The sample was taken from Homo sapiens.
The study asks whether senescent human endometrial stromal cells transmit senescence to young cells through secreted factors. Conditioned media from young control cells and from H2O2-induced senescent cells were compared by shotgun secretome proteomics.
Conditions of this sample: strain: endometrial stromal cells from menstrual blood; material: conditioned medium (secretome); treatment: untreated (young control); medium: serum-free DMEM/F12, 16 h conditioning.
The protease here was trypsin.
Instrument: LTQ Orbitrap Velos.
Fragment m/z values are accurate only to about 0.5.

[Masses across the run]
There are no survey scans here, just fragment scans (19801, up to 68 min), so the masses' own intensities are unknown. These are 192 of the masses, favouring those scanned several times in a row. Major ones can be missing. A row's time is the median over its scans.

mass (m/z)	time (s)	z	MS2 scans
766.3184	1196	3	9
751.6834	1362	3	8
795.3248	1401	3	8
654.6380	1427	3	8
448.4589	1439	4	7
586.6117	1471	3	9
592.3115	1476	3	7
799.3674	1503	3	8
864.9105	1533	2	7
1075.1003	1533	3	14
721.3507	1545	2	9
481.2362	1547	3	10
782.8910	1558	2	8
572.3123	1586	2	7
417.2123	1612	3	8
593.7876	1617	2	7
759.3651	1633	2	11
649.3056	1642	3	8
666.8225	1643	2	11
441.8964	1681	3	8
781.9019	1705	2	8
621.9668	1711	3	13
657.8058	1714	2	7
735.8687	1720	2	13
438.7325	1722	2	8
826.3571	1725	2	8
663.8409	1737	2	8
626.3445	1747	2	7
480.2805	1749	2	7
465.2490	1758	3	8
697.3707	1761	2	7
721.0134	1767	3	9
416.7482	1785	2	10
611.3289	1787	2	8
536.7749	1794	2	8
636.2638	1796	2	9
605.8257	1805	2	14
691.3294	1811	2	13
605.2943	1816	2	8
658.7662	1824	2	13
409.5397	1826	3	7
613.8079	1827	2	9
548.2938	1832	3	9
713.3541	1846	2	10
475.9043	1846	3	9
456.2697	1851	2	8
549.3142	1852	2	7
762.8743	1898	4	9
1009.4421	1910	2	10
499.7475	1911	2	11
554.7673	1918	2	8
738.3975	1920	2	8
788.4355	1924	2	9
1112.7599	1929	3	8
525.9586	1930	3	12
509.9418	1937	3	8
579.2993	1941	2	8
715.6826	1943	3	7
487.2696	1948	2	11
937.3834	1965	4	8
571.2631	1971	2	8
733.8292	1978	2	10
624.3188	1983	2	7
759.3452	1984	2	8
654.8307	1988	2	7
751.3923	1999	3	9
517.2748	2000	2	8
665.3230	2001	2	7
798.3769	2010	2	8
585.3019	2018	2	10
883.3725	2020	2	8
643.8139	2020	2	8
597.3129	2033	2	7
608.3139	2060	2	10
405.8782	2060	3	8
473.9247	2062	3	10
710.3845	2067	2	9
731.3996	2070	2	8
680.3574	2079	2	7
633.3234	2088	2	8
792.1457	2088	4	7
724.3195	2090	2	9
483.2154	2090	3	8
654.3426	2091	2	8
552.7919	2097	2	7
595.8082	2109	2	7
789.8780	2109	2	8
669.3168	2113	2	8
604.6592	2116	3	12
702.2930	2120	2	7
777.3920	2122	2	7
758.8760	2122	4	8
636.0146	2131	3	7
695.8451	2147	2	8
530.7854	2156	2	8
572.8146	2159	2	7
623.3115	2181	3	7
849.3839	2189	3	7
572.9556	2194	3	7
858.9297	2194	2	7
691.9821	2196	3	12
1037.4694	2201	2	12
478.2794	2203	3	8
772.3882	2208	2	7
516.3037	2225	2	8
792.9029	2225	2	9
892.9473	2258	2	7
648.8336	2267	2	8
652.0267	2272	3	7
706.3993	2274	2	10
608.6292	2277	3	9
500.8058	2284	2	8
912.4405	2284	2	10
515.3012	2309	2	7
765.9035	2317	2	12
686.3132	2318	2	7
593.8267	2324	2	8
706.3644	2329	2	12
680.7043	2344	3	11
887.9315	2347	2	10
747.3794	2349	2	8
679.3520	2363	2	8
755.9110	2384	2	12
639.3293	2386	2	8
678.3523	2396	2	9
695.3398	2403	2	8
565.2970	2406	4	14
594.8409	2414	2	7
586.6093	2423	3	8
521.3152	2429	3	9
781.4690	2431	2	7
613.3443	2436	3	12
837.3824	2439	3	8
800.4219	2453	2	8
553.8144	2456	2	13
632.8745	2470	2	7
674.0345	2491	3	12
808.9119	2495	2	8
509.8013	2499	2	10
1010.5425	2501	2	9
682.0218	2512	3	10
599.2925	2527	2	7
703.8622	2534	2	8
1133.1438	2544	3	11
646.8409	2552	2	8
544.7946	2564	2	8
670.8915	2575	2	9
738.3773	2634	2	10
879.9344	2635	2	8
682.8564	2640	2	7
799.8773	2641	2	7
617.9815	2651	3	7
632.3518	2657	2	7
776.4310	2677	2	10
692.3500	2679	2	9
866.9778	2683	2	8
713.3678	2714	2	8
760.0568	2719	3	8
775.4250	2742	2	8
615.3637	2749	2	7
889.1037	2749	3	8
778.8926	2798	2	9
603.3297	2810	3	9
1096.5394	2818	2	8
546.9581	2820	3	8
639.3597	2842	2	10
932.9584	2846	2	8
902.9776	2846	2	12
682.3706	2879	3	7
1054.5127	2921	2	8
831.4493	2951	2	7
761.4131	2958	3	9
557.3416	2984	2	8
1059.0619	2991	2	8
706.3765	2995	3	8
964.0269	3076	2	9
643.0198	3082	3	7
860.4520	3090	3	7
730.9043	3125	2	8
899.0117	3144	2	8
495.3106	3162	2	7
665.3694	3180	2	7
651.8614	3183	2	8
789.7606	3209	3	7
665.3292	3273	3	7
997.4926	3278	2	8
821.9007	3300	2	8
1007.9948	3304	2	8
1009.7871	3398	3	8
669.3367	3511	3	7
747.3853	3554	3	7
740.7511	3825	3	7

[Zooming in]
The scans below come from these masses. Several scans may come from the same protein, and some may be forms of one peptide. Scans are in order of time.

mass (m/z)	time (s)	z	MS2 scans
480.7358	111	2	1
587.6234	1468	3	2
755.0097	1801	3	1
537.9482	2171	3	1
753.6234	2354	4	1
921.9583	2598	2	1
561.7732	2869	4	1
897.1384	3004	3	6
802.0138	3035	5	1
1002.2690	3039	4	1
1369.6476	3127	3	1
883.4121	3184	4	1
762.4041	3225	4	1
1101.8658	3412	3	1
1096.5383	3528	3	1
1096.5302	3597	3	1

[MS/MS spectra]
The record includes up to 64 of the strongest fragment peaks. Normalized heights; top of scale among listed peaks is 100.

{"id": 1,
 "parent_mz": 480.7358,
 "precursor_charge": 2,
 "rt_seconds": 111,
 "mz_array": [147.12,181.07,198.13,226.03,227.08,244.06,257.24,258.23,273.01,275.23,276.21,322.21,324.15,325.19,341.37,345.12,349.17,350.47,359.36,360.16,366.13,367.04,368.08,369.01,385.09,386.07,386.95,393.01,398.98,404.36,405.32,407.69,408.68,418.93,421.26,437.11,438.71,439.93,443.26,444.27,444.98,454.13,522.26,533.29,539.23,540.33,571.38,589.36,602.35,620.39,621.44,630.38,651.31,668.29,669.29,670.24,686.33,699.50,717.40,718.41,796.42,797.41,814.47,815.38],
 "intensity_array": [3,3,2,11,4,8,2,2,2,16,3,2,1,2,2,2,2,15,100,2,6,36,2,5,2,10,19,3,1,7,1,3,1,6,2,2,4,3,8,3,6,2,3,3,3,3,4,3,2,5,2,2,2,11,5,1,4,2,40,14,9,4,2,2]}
Top hit: QDPSEEKK (secure, 99%)
Fragment matches: 359.36 y6^2, 717.40 y6, 275.23 y2, 350.47 y6-H2O^2, 718.41 y6 13C, 226.03 b2-H2O, 668.29 b6-H2O, 796.42 b7-H2O, 244.06 b2, 404.36 y3, 620.39 y5, 686.33 b6, 539.23 b5-H2O, 533.29 y4, 147.12 y1, 699.50 y6-H2O, 815.38 y7-NH3, 257.24 y2-H2O, 621.44 y5 13C, 405.32 y3 13C

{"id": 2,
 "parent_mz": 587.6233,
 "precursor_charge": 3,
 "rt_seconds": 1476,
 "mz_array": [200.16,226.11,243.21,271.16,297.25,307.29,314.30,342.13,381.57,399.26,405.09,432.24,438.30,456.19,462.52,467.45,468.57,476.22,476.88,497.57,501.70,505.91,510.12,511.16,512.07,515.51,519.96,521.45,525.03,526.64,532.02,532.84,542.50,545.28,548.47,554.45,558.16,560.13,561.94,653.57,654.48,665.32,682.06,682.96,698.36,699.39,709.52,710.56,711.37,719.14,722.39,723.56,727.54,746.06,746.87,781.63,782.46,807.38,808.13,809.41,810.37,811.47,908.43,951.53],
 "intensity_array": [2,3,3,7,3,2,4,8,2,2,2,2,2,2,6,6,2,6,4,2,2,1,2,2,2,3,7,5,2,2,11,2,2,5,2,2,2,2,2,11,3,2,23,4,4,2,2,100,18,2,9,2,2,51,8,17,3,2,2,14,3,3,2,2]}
Top hit: AGAAAGGPGVSGVC[Carbamidomethyl]VC[Carbamidomethyl]KSR (probable, 90%)
Fragment matches: 710.56 y14^2, 746.06 y15^2, 682.06 y13^2, 781.63 y16^2, 809.41 y6, 653.57 y12^2, 342.13 b5, 271.16 b4, 476.88 b13^2, 810.37 y6 13C, 709.52 b10

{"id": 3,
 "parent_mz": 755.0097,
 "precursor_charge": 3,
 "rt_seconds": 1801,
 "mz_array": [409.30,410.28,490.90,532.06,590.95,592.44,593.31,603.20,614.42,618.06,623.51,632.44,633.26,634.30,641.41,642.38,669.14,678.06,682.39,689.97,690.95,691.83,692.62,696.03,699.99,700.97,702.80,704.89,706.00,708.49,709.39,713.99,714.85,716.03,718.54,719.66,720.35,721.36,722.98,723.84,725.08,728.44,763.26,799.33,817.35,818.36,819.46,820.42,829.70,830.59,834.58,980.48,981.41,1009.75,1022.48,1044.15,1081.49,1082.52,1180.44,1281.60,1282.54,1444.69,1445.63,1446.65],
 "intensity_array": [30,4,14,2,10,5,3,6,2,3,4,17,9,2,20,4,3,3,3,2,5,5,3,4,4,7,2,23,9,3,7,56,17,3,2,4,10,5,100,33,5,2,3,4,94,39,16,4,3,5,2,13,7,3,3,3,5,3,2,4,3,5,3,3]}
Top hit: GFPYGHLHASNVM[Oxidation]LDGDTC[Carbamidomethyl]R (uncertain, 40%) or other (uncertain, 60%)
Fragment matches: 722.98 y6, 713.99 b13^2, 723.84 y6 13C, 490.90 b9^2, 980.48 b9, 678.06 y12^2

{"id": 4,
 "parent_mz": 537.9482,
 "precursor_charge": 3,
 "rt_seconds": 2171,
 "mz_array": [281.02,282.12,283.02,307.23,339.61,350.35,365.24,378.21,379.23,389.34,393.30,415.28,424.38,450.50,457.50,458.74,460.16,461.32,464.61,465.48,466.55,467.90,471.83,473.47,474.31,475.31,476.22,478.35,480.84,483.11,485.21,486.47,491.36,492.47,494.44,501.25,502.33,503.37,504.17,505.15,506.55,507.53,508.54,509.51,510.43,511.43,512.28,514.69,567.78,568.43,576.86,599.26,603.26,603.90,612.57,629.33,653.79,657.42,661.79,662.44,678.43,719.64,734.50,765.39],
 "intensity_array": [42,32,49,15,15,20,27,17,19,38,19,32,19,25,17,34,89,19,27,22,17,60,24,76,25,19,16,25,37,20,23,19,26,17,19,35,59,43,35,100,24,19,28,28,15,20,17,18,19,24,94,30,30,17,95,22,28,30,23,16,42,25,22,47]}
Top hit: RFAQGSSLSFAAVDR (secure, 99%)
Fragment matches: 612.57 b12^2, 576.86 b11^2, 460.16 y4, 467.90 b9^2, 765.39 y7, 678.43 y6, 389.34 y3, 719.64 b14^2 or y14-H2O^2, 734.50 b7, 461.32 y4 13C, 424.38 b8^2

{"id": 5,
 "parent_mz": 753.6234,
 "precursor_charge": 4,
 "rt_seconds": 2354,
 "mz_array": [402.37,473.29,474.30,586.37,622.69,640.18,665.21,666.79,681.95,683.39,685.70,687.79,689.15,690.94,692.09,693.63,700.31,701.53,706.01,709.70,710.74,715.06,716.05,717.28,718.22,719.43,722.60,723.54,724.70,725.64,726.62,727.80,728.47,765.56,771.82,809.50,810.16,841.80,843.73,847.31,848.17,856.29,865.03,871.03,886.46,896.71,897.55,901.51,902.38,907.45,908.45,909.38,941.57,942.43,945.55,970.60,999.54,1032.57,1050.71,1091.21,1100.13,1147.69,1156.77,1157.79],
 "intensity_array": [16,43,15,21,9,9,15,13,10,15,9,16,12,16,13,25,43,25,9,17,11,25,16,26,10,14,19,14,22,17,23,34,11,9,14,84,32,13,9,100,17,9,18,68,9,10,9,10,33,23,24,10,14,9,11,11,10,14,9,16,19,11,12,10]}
Top hit: YKPDEQPSLM[Oxidation]PHHDASTFTINIALNR (probable, 90%)
Fragment matches: 847.31 b22^3, 809.50 b21^3, 871.03 b23^3, 700.31 y6, 473.29 y4, 586.37 y5, 1100.13 b19^2, 402.37 y3, 474.30 y4 13C, 683.39 y6-NH3, 1156.77 b20^2, 945.55 b8

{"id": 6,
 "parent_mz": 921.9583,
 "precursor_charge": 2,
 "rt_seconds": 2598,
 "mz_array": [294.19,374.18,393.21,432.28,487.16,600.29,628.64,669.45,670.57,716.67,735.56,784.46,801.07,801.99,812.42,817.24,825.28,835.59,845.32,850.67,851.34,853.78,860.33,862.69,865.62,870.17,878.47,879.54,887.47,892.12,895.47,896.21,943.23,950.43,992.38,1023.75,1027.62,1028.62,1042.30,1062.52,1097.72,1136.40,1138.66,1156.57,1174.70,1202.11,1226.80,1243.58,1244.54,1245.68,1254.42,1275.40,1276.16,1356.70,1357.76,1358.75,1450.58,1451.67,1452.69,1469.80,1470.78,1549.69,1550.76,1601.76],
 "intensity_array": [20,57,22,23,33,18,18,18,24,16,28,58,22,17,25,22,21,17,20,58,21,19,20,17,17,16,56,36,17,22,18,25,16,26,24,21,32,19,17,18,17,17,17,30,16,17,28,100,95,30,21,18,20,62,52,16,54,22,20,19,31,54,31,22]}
Top hit: NQMLISEDSRFEVFK (secure, 99%)
Fragment matches: 1243.58 y10, 1244.54 y10 13C, 1356.70 y11, 374.18 b3, 1549.69 b13, 1450.58 b12, 1357.76 y11 13C, 487.16 b4, 1027.62 y8, 1550.76 b13 13C, 1156.57 y9, 735.56 y12^2, 393.21 y3, 801.07 y13^2, 1451.67 b12 13C, 294.19 y2, 1469.80 y12, 1028.62 y8 13C, 600.29 b5, 669.45 y5, 895.47 y7-NH3

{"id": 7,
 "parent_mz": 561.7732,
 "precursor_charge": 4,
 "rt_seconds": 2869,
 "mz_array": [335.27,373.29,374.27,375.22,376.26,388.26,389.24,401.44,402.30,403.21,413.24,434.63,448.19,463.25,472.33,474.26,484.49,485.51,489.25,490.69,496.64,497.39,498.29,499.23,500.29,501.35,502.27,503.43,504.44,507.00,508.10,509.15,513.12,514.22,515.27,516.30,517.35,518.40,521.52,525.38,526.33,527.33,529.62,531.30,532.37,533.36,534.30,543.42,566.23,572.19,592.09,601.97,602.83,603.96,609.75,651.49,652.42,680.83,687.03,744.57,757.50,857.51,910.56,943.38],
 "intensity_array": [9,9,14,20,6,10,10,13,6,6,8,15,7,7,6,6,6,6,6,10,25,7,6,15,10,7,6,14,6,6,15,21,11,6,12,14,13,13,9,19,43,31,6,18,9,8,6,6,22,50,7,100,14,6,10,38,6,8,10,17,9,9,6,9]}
Top hit: ADGSSLPEWVTDNAGTLHFAR (probable, 90%)
Fragment matches: 601.97 y11^2, 572.19 b11^2 or y15^3, 651.49 y12^2, 375.22 y3-H2O, 531.30 b6, 744.57 y13^2 or y6, 687.03 b13^2 or y19^3, 943.38 b9, 757.50 b8, 857.51 y15^2

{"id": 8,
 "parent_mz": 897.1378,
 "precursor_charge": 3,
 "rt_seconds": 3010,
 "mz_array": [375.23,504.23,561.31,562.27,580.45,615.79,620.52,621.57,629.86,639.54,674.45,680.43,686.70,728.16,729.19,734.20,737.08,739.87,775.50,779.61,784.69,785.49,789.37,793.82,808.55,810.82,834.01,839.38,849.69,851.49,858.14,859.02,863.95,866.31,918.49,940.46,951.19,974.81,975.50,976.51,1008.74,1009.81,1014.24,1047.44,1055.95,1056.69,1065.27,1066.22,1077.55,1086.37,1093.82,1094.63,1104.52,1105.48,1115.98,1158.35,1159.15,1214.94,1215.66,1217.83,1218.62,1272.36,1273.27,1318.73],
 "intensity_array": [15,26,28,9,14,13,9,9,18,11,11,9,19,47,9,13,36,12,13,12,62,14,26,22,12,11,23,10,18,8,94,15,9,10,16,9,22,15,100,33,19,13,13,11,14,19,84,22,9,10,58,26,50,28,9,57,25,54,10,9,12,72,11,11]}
Top hit: GVQIQAHPSQLVLTLEGEDLGELDK (secure, 99%)
Fragment matches: 975.50 y9, 858.14 b16^2, 1065.27 b20^2, 1272.36 b24^2, 784.69 b15-H2O^2, 1093.82 b21^2, 1158.35 b22^2, 1214.94 b23^2, 1104.52 y10, 737.08 b14^2, 976.51 y9 13C, 561.31 y5, 1105.48 y10 13C, 789.37 y7, 504.23 y4, 951.19 b18^2, 686.70 b13^2, 1008.74 b19^2, 629.86 b12^2, 918.49 b9 or y8, 375.23 y3, 580.45 b11^2, 1318.73 y12, 674.45 y6, 562.27 y5 13C

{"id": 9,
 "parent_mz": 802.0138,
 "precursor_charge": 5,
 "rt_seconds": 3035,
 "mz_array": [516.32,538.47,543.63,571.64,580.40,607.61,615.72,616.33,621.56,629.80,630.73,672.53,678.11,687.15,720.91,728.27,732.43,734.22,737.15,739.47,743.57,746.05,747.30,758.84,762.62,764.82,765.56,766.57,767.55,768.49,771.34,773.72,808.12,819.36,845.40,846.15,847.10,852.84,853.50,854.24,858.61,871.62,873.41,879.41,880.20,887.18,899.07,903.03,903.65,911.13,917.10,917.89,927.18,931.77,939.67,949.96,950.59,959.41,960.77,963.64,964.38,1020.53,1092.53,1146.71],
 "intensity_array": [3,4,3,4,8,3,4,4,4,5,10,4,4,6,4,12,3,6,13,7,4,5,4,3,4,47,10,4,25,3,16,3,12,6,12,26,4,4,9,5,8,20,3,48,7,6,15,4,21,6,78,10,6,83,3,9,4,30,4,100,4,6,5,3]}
Top hit: GVQIQAHPSQLVLTLEGEDLGELDKAM[Oxidation]QHISYLNSR (probable, 90%)
Fragment matches: 917.10 y24^3, 879.41 y23^3, 764.82 y20^3, 737.15 b14^2, 808.12 y21^3, 949.96 y25^3, 739.47 y6, 1146.71 y20^2

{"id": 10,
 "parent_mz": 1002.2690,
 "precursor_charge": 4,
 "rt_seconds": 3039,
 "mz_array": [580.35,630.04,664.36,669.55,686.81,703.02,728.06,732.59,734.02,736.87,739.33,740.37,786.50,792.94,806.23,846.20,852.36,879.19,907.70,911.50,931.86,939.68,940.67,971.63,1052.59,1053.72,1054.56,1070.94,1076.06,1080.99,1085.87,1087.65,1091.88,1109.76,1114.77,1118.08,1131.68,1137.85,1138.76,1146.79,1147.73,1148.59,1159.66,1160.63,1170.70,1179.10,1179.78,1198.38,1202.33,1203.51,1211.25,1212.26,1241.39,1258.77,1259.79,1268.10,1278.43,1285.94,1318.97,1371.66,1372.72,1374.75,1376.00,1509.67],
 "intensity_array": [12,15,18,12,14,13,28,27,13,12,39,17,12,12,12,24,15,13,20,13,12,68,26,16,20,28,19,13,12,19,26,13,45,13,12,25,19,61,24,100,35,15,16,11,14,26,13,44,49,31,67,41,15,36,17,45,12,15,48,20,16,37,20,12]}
Same neutral mass as scan 9, at another charge and at about the same time. The peaks in common include that scan's b14^2, y6 and y20^2.
Top hit: GVQIQAHPSQLVLTLEGEDLGELDKAM[Oxidation]QHISYLNSR (secure, 99%)
Fragment matches: 1146.79 y20^2, 939.68 y16^2, 1211.25 y21^2, 1091.88 y29^3, 1268.10 y22^2, 739.33 y6, 1374.75 y24^2, 1258.77 b12, 1053.72 y18^2, 732.59 y12^2, 1118.08 y19^2, 1371.66 b13 or b26^2, 1259.79 b12 13C, 740.37 y6 13C, 1159.66 b11, 852.36 y7, 630.04 b12^2, 703.02 y18^3, 580.35 b6-NH3 or b11^2, 736.87 b14^2, 1509.67 b28^2, 1160.63 b11 13C

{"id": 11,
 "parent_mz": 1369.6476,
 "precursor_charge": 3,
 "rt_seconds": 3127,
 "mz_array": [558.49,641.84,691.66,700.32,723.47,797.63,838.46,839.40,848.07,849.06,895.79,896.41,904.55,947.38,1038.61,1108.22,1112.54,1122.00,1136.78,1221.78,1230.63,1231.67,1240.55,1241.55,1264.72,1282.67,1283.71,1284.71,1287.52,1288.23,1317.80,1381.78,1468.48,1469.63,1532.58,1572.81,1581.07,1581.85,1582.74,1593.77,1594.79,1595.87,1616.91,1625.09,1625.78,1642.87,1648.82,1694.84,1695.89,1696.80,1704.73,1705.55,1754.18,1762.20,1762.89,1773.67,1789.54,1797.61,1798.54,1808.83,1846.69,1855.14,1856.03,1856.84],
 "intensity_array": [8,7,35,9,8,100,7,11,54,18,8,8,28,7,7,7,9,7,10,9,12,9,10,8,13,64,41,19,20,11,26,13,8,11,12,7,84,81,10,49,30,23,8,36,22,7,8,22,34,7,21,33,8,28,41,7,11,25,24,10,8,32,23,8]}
Top hit: VEAVDADC[Carbamidomethyl]SPQFSQIC[Carbamidomethyl]SYEIITPDVPFTVDKDGYIK (probable, 90%)
Fragment matches: 797.63 y14^2, 1581.07 y27^2, 1282.67 y11, 848.07 y15^2, 1593.77 y14, 1283.71 y11 13C, 691.66 y12^2, 1855.14 y32^2, 1594.79 y14 13C, 904.55 y16^2 or b16^2, 1762.20 y30^2, 1797.61 y31^2, 1694.84 y15, 1704.73 y29^2, 1287.52 y22^2, 1264.72 y11-H2O, 1381.78 y12, 1230.63 y21^2, 1532.58 y26^2, 1136.78 y29^3, 1221.78 y21-H2O^2, 700.32 b7, 1468.48 y25^2, 723.47 y6, 1038.61 y9, 947.38 b9, 838.46 y7, 641.84 y11^2

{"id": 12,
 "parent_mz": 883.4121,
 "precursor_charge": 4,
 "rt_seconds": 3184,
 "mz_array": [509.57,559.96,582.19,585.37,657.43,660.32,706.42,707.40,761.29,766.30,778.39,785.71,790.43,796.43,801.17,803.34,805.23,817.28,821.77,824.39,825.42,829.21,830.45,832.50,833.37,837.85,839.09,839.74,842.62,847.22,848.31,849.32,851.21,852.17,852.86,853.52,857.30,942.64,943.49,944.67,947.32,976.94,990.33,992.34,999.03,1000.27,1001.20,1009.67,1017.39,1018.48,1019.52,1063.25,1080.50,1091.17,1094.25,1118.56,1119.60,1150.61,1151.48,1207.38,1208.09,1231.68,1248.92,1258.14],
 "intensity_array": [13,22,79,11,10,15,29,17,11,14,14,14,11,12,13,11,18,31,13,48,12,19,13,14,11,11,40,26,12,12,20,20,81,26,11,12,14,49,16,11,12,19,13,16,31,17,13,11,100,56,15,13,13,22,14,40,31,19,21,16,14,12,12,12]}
Relative to scan 11, the neutral mass is about 576.30 Da lighter. Recurring here: scan 11's b9. Moved by the same mass, divided by the ion's charge: scan 11's y11 to 706.42 (y6 here), y12 to 805.23 (y7 here), y14 to 1017.39 (y9 here), y15 to 1118.56 (y10 here), y15^2 to 559.96 (y10^2 here).
Top hit: VEAVDADC[Carbamidomethyl]SPQFSQIC[Carbamidomethyl]SYEIITPDVPFTVDK (probable, 90%)
Fragment matches: 1017.39 y9, 1018.48 y9 13C, 942.64 y16^2, 824.39 b15^2, 1118.56 y10, 1119.60 y10 13C, 999.03 y17^2, 706.42 y6, 559.96 y10^2, 1150.61 b20^2, 805.23 y7, 707.40 y6 13C, 1063.25 y18^2, 1231.68 y11, 947.32 b9, 585.37 b6

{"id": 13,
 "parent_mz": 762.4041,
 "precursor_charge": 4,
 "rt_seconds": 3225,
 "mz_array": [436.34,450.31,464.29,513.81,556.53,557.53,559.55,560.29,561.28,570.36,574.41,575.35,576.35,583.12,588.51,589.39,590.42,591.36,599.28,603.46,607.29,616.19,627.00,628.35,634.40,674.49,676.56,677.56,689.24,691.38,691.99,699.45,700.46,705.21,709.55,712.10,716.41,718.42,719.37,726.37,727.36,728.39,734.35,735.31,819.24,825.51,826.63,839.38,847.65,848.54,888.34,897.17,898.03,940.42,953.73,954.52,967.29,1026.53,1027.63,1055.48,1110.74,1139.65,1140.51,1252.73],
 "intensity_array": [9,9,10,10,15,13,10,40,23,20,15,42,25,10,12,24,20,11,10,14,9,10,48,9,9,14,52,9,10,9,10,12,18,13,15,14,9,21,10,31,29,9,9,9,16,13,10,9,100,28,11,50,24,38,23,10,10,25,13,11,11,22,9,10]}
Top hit: KAEGGDHSMINLSVQQVLSLWAHGTVLR (probable, 90%)
Fragment matches: 676.56 y12^2, 627.00 y11^2, 1026.53 b10, 1139.65 y10, 1027.63 b10 13C, 1252.73 y11, 513.81 b10^2

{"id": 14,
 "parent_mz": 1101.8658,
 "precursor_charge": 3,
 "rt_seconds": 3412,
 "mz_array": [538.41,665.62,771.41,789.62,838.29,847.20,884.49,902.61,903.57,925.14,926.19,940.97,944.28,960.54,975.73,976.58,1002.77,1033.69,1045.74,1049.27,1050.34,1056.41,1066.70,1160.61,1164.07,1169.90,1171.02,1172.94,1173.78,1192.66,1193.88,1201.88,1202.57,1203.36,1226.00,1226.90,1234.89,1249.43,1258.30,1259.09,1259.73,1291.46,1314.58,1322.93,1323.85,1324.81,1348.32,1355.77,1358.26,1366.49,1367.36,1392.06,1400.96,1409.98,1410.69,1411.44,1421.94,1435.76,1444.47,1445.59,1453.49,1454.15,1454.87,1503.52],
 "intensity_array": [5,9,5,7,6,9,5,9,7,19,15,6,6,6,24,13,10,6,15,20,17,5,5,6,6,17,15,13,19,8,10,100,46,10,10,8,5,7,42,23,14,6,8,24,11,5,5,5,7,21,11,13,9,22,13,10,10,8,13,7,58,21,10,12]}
Top hit: GIEVSSSELGM[Oxidation]TFTGVDTM[Oxidation]ASYEEVLHLLR (probable, 90%)
Fragment matches: 1201.88 y21^2, 1453.49 y26^2, 1258.30 y22^2, 975.73 y17^2, 1322.93 y23^2, 1409.98 y25^2, 1366.49 y24^2, 1049.27 y18^2, 925.14 y16^2, 1172.94 y20^2, 847.20 y14^2, 902.61 b9, 665.62 y11^2, 1192.66 y21-H2O^2, 1164.07 y20-H2O^2, 884.49 b9-H2O, 538.41 y4, 771.41 b8-H2O

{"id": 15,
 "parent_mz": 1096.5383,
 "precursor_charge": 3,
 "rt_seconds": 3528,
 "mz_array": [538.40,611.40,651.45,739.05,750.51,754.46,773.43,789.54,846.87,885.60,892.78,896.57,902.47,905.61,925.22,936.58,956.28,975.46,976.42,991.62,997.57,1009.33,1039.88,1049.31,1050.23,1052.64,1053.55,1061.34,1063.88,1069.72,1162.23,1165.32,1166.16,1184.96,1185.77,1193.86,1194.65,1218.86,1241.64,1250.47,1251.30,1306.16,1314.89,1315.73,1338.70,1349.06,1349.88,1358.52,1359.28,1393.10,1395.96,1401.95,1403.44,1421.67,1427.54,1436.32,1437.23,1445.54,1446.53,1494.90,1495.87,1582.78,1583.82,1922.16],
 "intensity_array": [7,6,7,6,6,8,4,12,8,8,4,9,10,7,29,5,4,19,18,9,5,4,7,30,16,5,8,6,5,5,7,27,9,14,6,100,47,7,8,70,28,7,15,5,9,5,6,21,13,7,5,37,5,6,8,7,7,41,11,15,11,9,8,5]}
Against scan 14, the neutral mass is about 15.98 Da lighter. Recurring here: that scan's b9, y4, y16^2, y17^2 and y18^2. Shifted by that mass, divided by the ion's charge: that scan's y20^2 to 1165.32, y21^2 to 1193.86, y22^2 to 1250.47, y23^2 to 1314.89, y24^2 to 1358.52.
Top hit: GIEVSSSELGMTFTGVDTM[Oxidation]ASYEEVLHLLR (secure, 99%)
Fragment matches: 1193.86 y21^2, 1250.47 y22^2, 1445.54 y26^2, 1401.95 y25^2, 1049.31 y18^2, 925.22 y16^2, 1165.32 y20^2, 1358.52 y24^2, 975.46 y17^2, 1494.90 y27^2, 1314.89 y23^2, 1184.96 y21-H2O^2 or y21-NH3^2, 902.47 b9, 991.62 y8-NH3, 1338.70 b13, 896.57 y15^2, 846.87 b17-H2O^2 or y14^2, 651.45 y5, 538.40 y4, 1421.67 b14-H2O, 750.51 y6, 739.05 y12^2

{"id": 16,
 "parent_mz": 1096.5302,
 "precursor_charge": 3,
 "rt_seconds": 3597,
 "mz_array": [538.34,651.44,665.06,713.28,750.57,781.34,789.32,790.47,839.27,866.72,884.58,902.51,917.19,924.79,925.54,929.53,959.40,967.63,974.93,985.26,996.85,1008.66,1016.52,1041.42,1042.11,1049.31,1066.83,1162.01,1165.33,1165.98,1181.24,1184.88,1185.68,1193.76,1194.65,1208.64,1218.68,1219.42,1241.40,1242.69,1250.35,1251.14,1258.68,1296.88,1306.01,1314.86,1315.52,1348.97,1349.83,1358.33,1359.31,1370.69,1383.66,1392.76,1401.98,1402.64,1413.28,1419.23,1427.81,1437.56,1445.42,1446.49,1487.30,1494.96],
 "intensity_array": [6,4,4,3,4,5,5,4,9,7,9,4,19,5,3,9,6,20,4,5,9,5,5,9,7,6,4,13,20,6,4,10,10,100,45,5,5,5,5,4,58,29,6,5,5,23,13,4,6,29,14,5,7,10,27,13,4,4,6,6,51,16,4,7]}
The same precursor as scan 15. A modification may sit on another residue here, which would move the fragments between the two sites. The peaks in common include that scan's y20^2, y21^2, y22^2, y23^2, y24^2, y25^2, y26^2 and y27^2.
Top hit: GIEVSSSELGM[Oxidation]TFTGVDTMASYEEVLHLLR (secure, 98%)
Fragment matches: 1193.76 y21^2, 1250.35 y22^2, 1445.42 y26^2, 1358.33 y24^2, 1401.98 y25^2, 1314.86 y23^2, 967.63 y17^2, 1165.33 y20^2, 917.19 y16^2, 1392.76 y25-H2O^2, 884.58 b9-H2O, 996.85 y27^3, 839.27 y14^2, 1041.42 y18^2, 1494.96 y27^2, 1258.68 y10, 959.40 b10, 1437.56 b14-H2O, 538.34 y4, 1008.66 y8, 789.32 b8, 651.44 y5, 750.57 y6, 902.51 b9

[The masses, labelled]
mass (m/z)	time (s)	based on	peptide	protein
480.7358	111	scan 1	QDPSEEKK	CLSTN1
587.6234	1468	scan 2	AGAAAGGPGVSGVC[Carbamidomethyl]VC[Carbamidomethyl]KSR	IGFBP7
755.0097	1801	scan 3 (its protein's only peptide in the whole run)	GFPYGHLHASNVM[Oxidation]LDGDTC[Carbamidomethyl]R (only a guess)	PXK, if the peptide is right (rests on one peptide)
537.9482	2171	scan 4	RFAQGSSLSFAAVDR	PTK7
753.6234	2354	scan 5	YKPDEQPSLM[Oxidation]PHHDASTFTINIALNR	PLOD1
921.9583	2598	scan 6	NQMLISEDSRFEVFK	PTK7
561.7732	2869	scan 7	ADGSSLPEWVTDNAGTLHFAR	PTK7
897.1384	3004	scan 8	GVQIQAHPSQLVLTLEGEDLGELDK	CLSTN1
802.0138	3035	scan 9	GVQIQAHPSQLVLTLEGEDLGELDKAM[Oxidation]QHISYLNSR	CLSTN1
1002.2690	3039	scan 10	GVQIQAHPSQLVLTLEGEDLGELDKAM[Oxidation]QHISYLNSR	CLSTN1
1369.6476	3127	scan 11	VEAVDADC[Carbamidomethyl]SPQFSQIC[Carbamidomethyl]SYEIITPDVPFTVDKDGYIK	CLSTN1
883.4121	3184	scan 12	VEAVDADC[Carbamidomethyl]SPQFSQIC[Carbamidomethyl]SYEIITPDVPFTVDK	CLSTN1
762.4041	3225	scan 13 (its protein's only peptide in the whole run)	KAEGGDHSMINLSVQQVLSLWAHGTVLR	TMEM170B (rests on one peptide)
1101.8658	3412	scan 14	GIEVSSSELGM[Oxidation]TFTGVDTM[Oxidation]ASYEEVLHLLR	CLSTN1
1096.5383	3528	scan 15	GIEVSSSELGMTFTGVDTM[Oxidation]ASYEEVLHLLR	CLSTN1
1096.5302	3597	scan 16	GIEVSSSELGM[Oxidation]TFTGVDTMASYEEVLHLLR	CLSTN1

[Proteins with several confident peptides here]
- Scans 1, 8, 9, 10, 11, 12, 14, 15 and 16: 6 peptides of Calsyntenin-1 (CLSTN1, O94985). These scans cover residues 185-220, 433-440, 576-611 and 747-776 of its 981 residues.
- Scans 4, 6 and 7: 3 peptides of Inactive tyrosine-protein kinase 7 (PTK7, Q13308). These scans cover residues 78-92, 448-462 and 539-559 of its 1070 residues.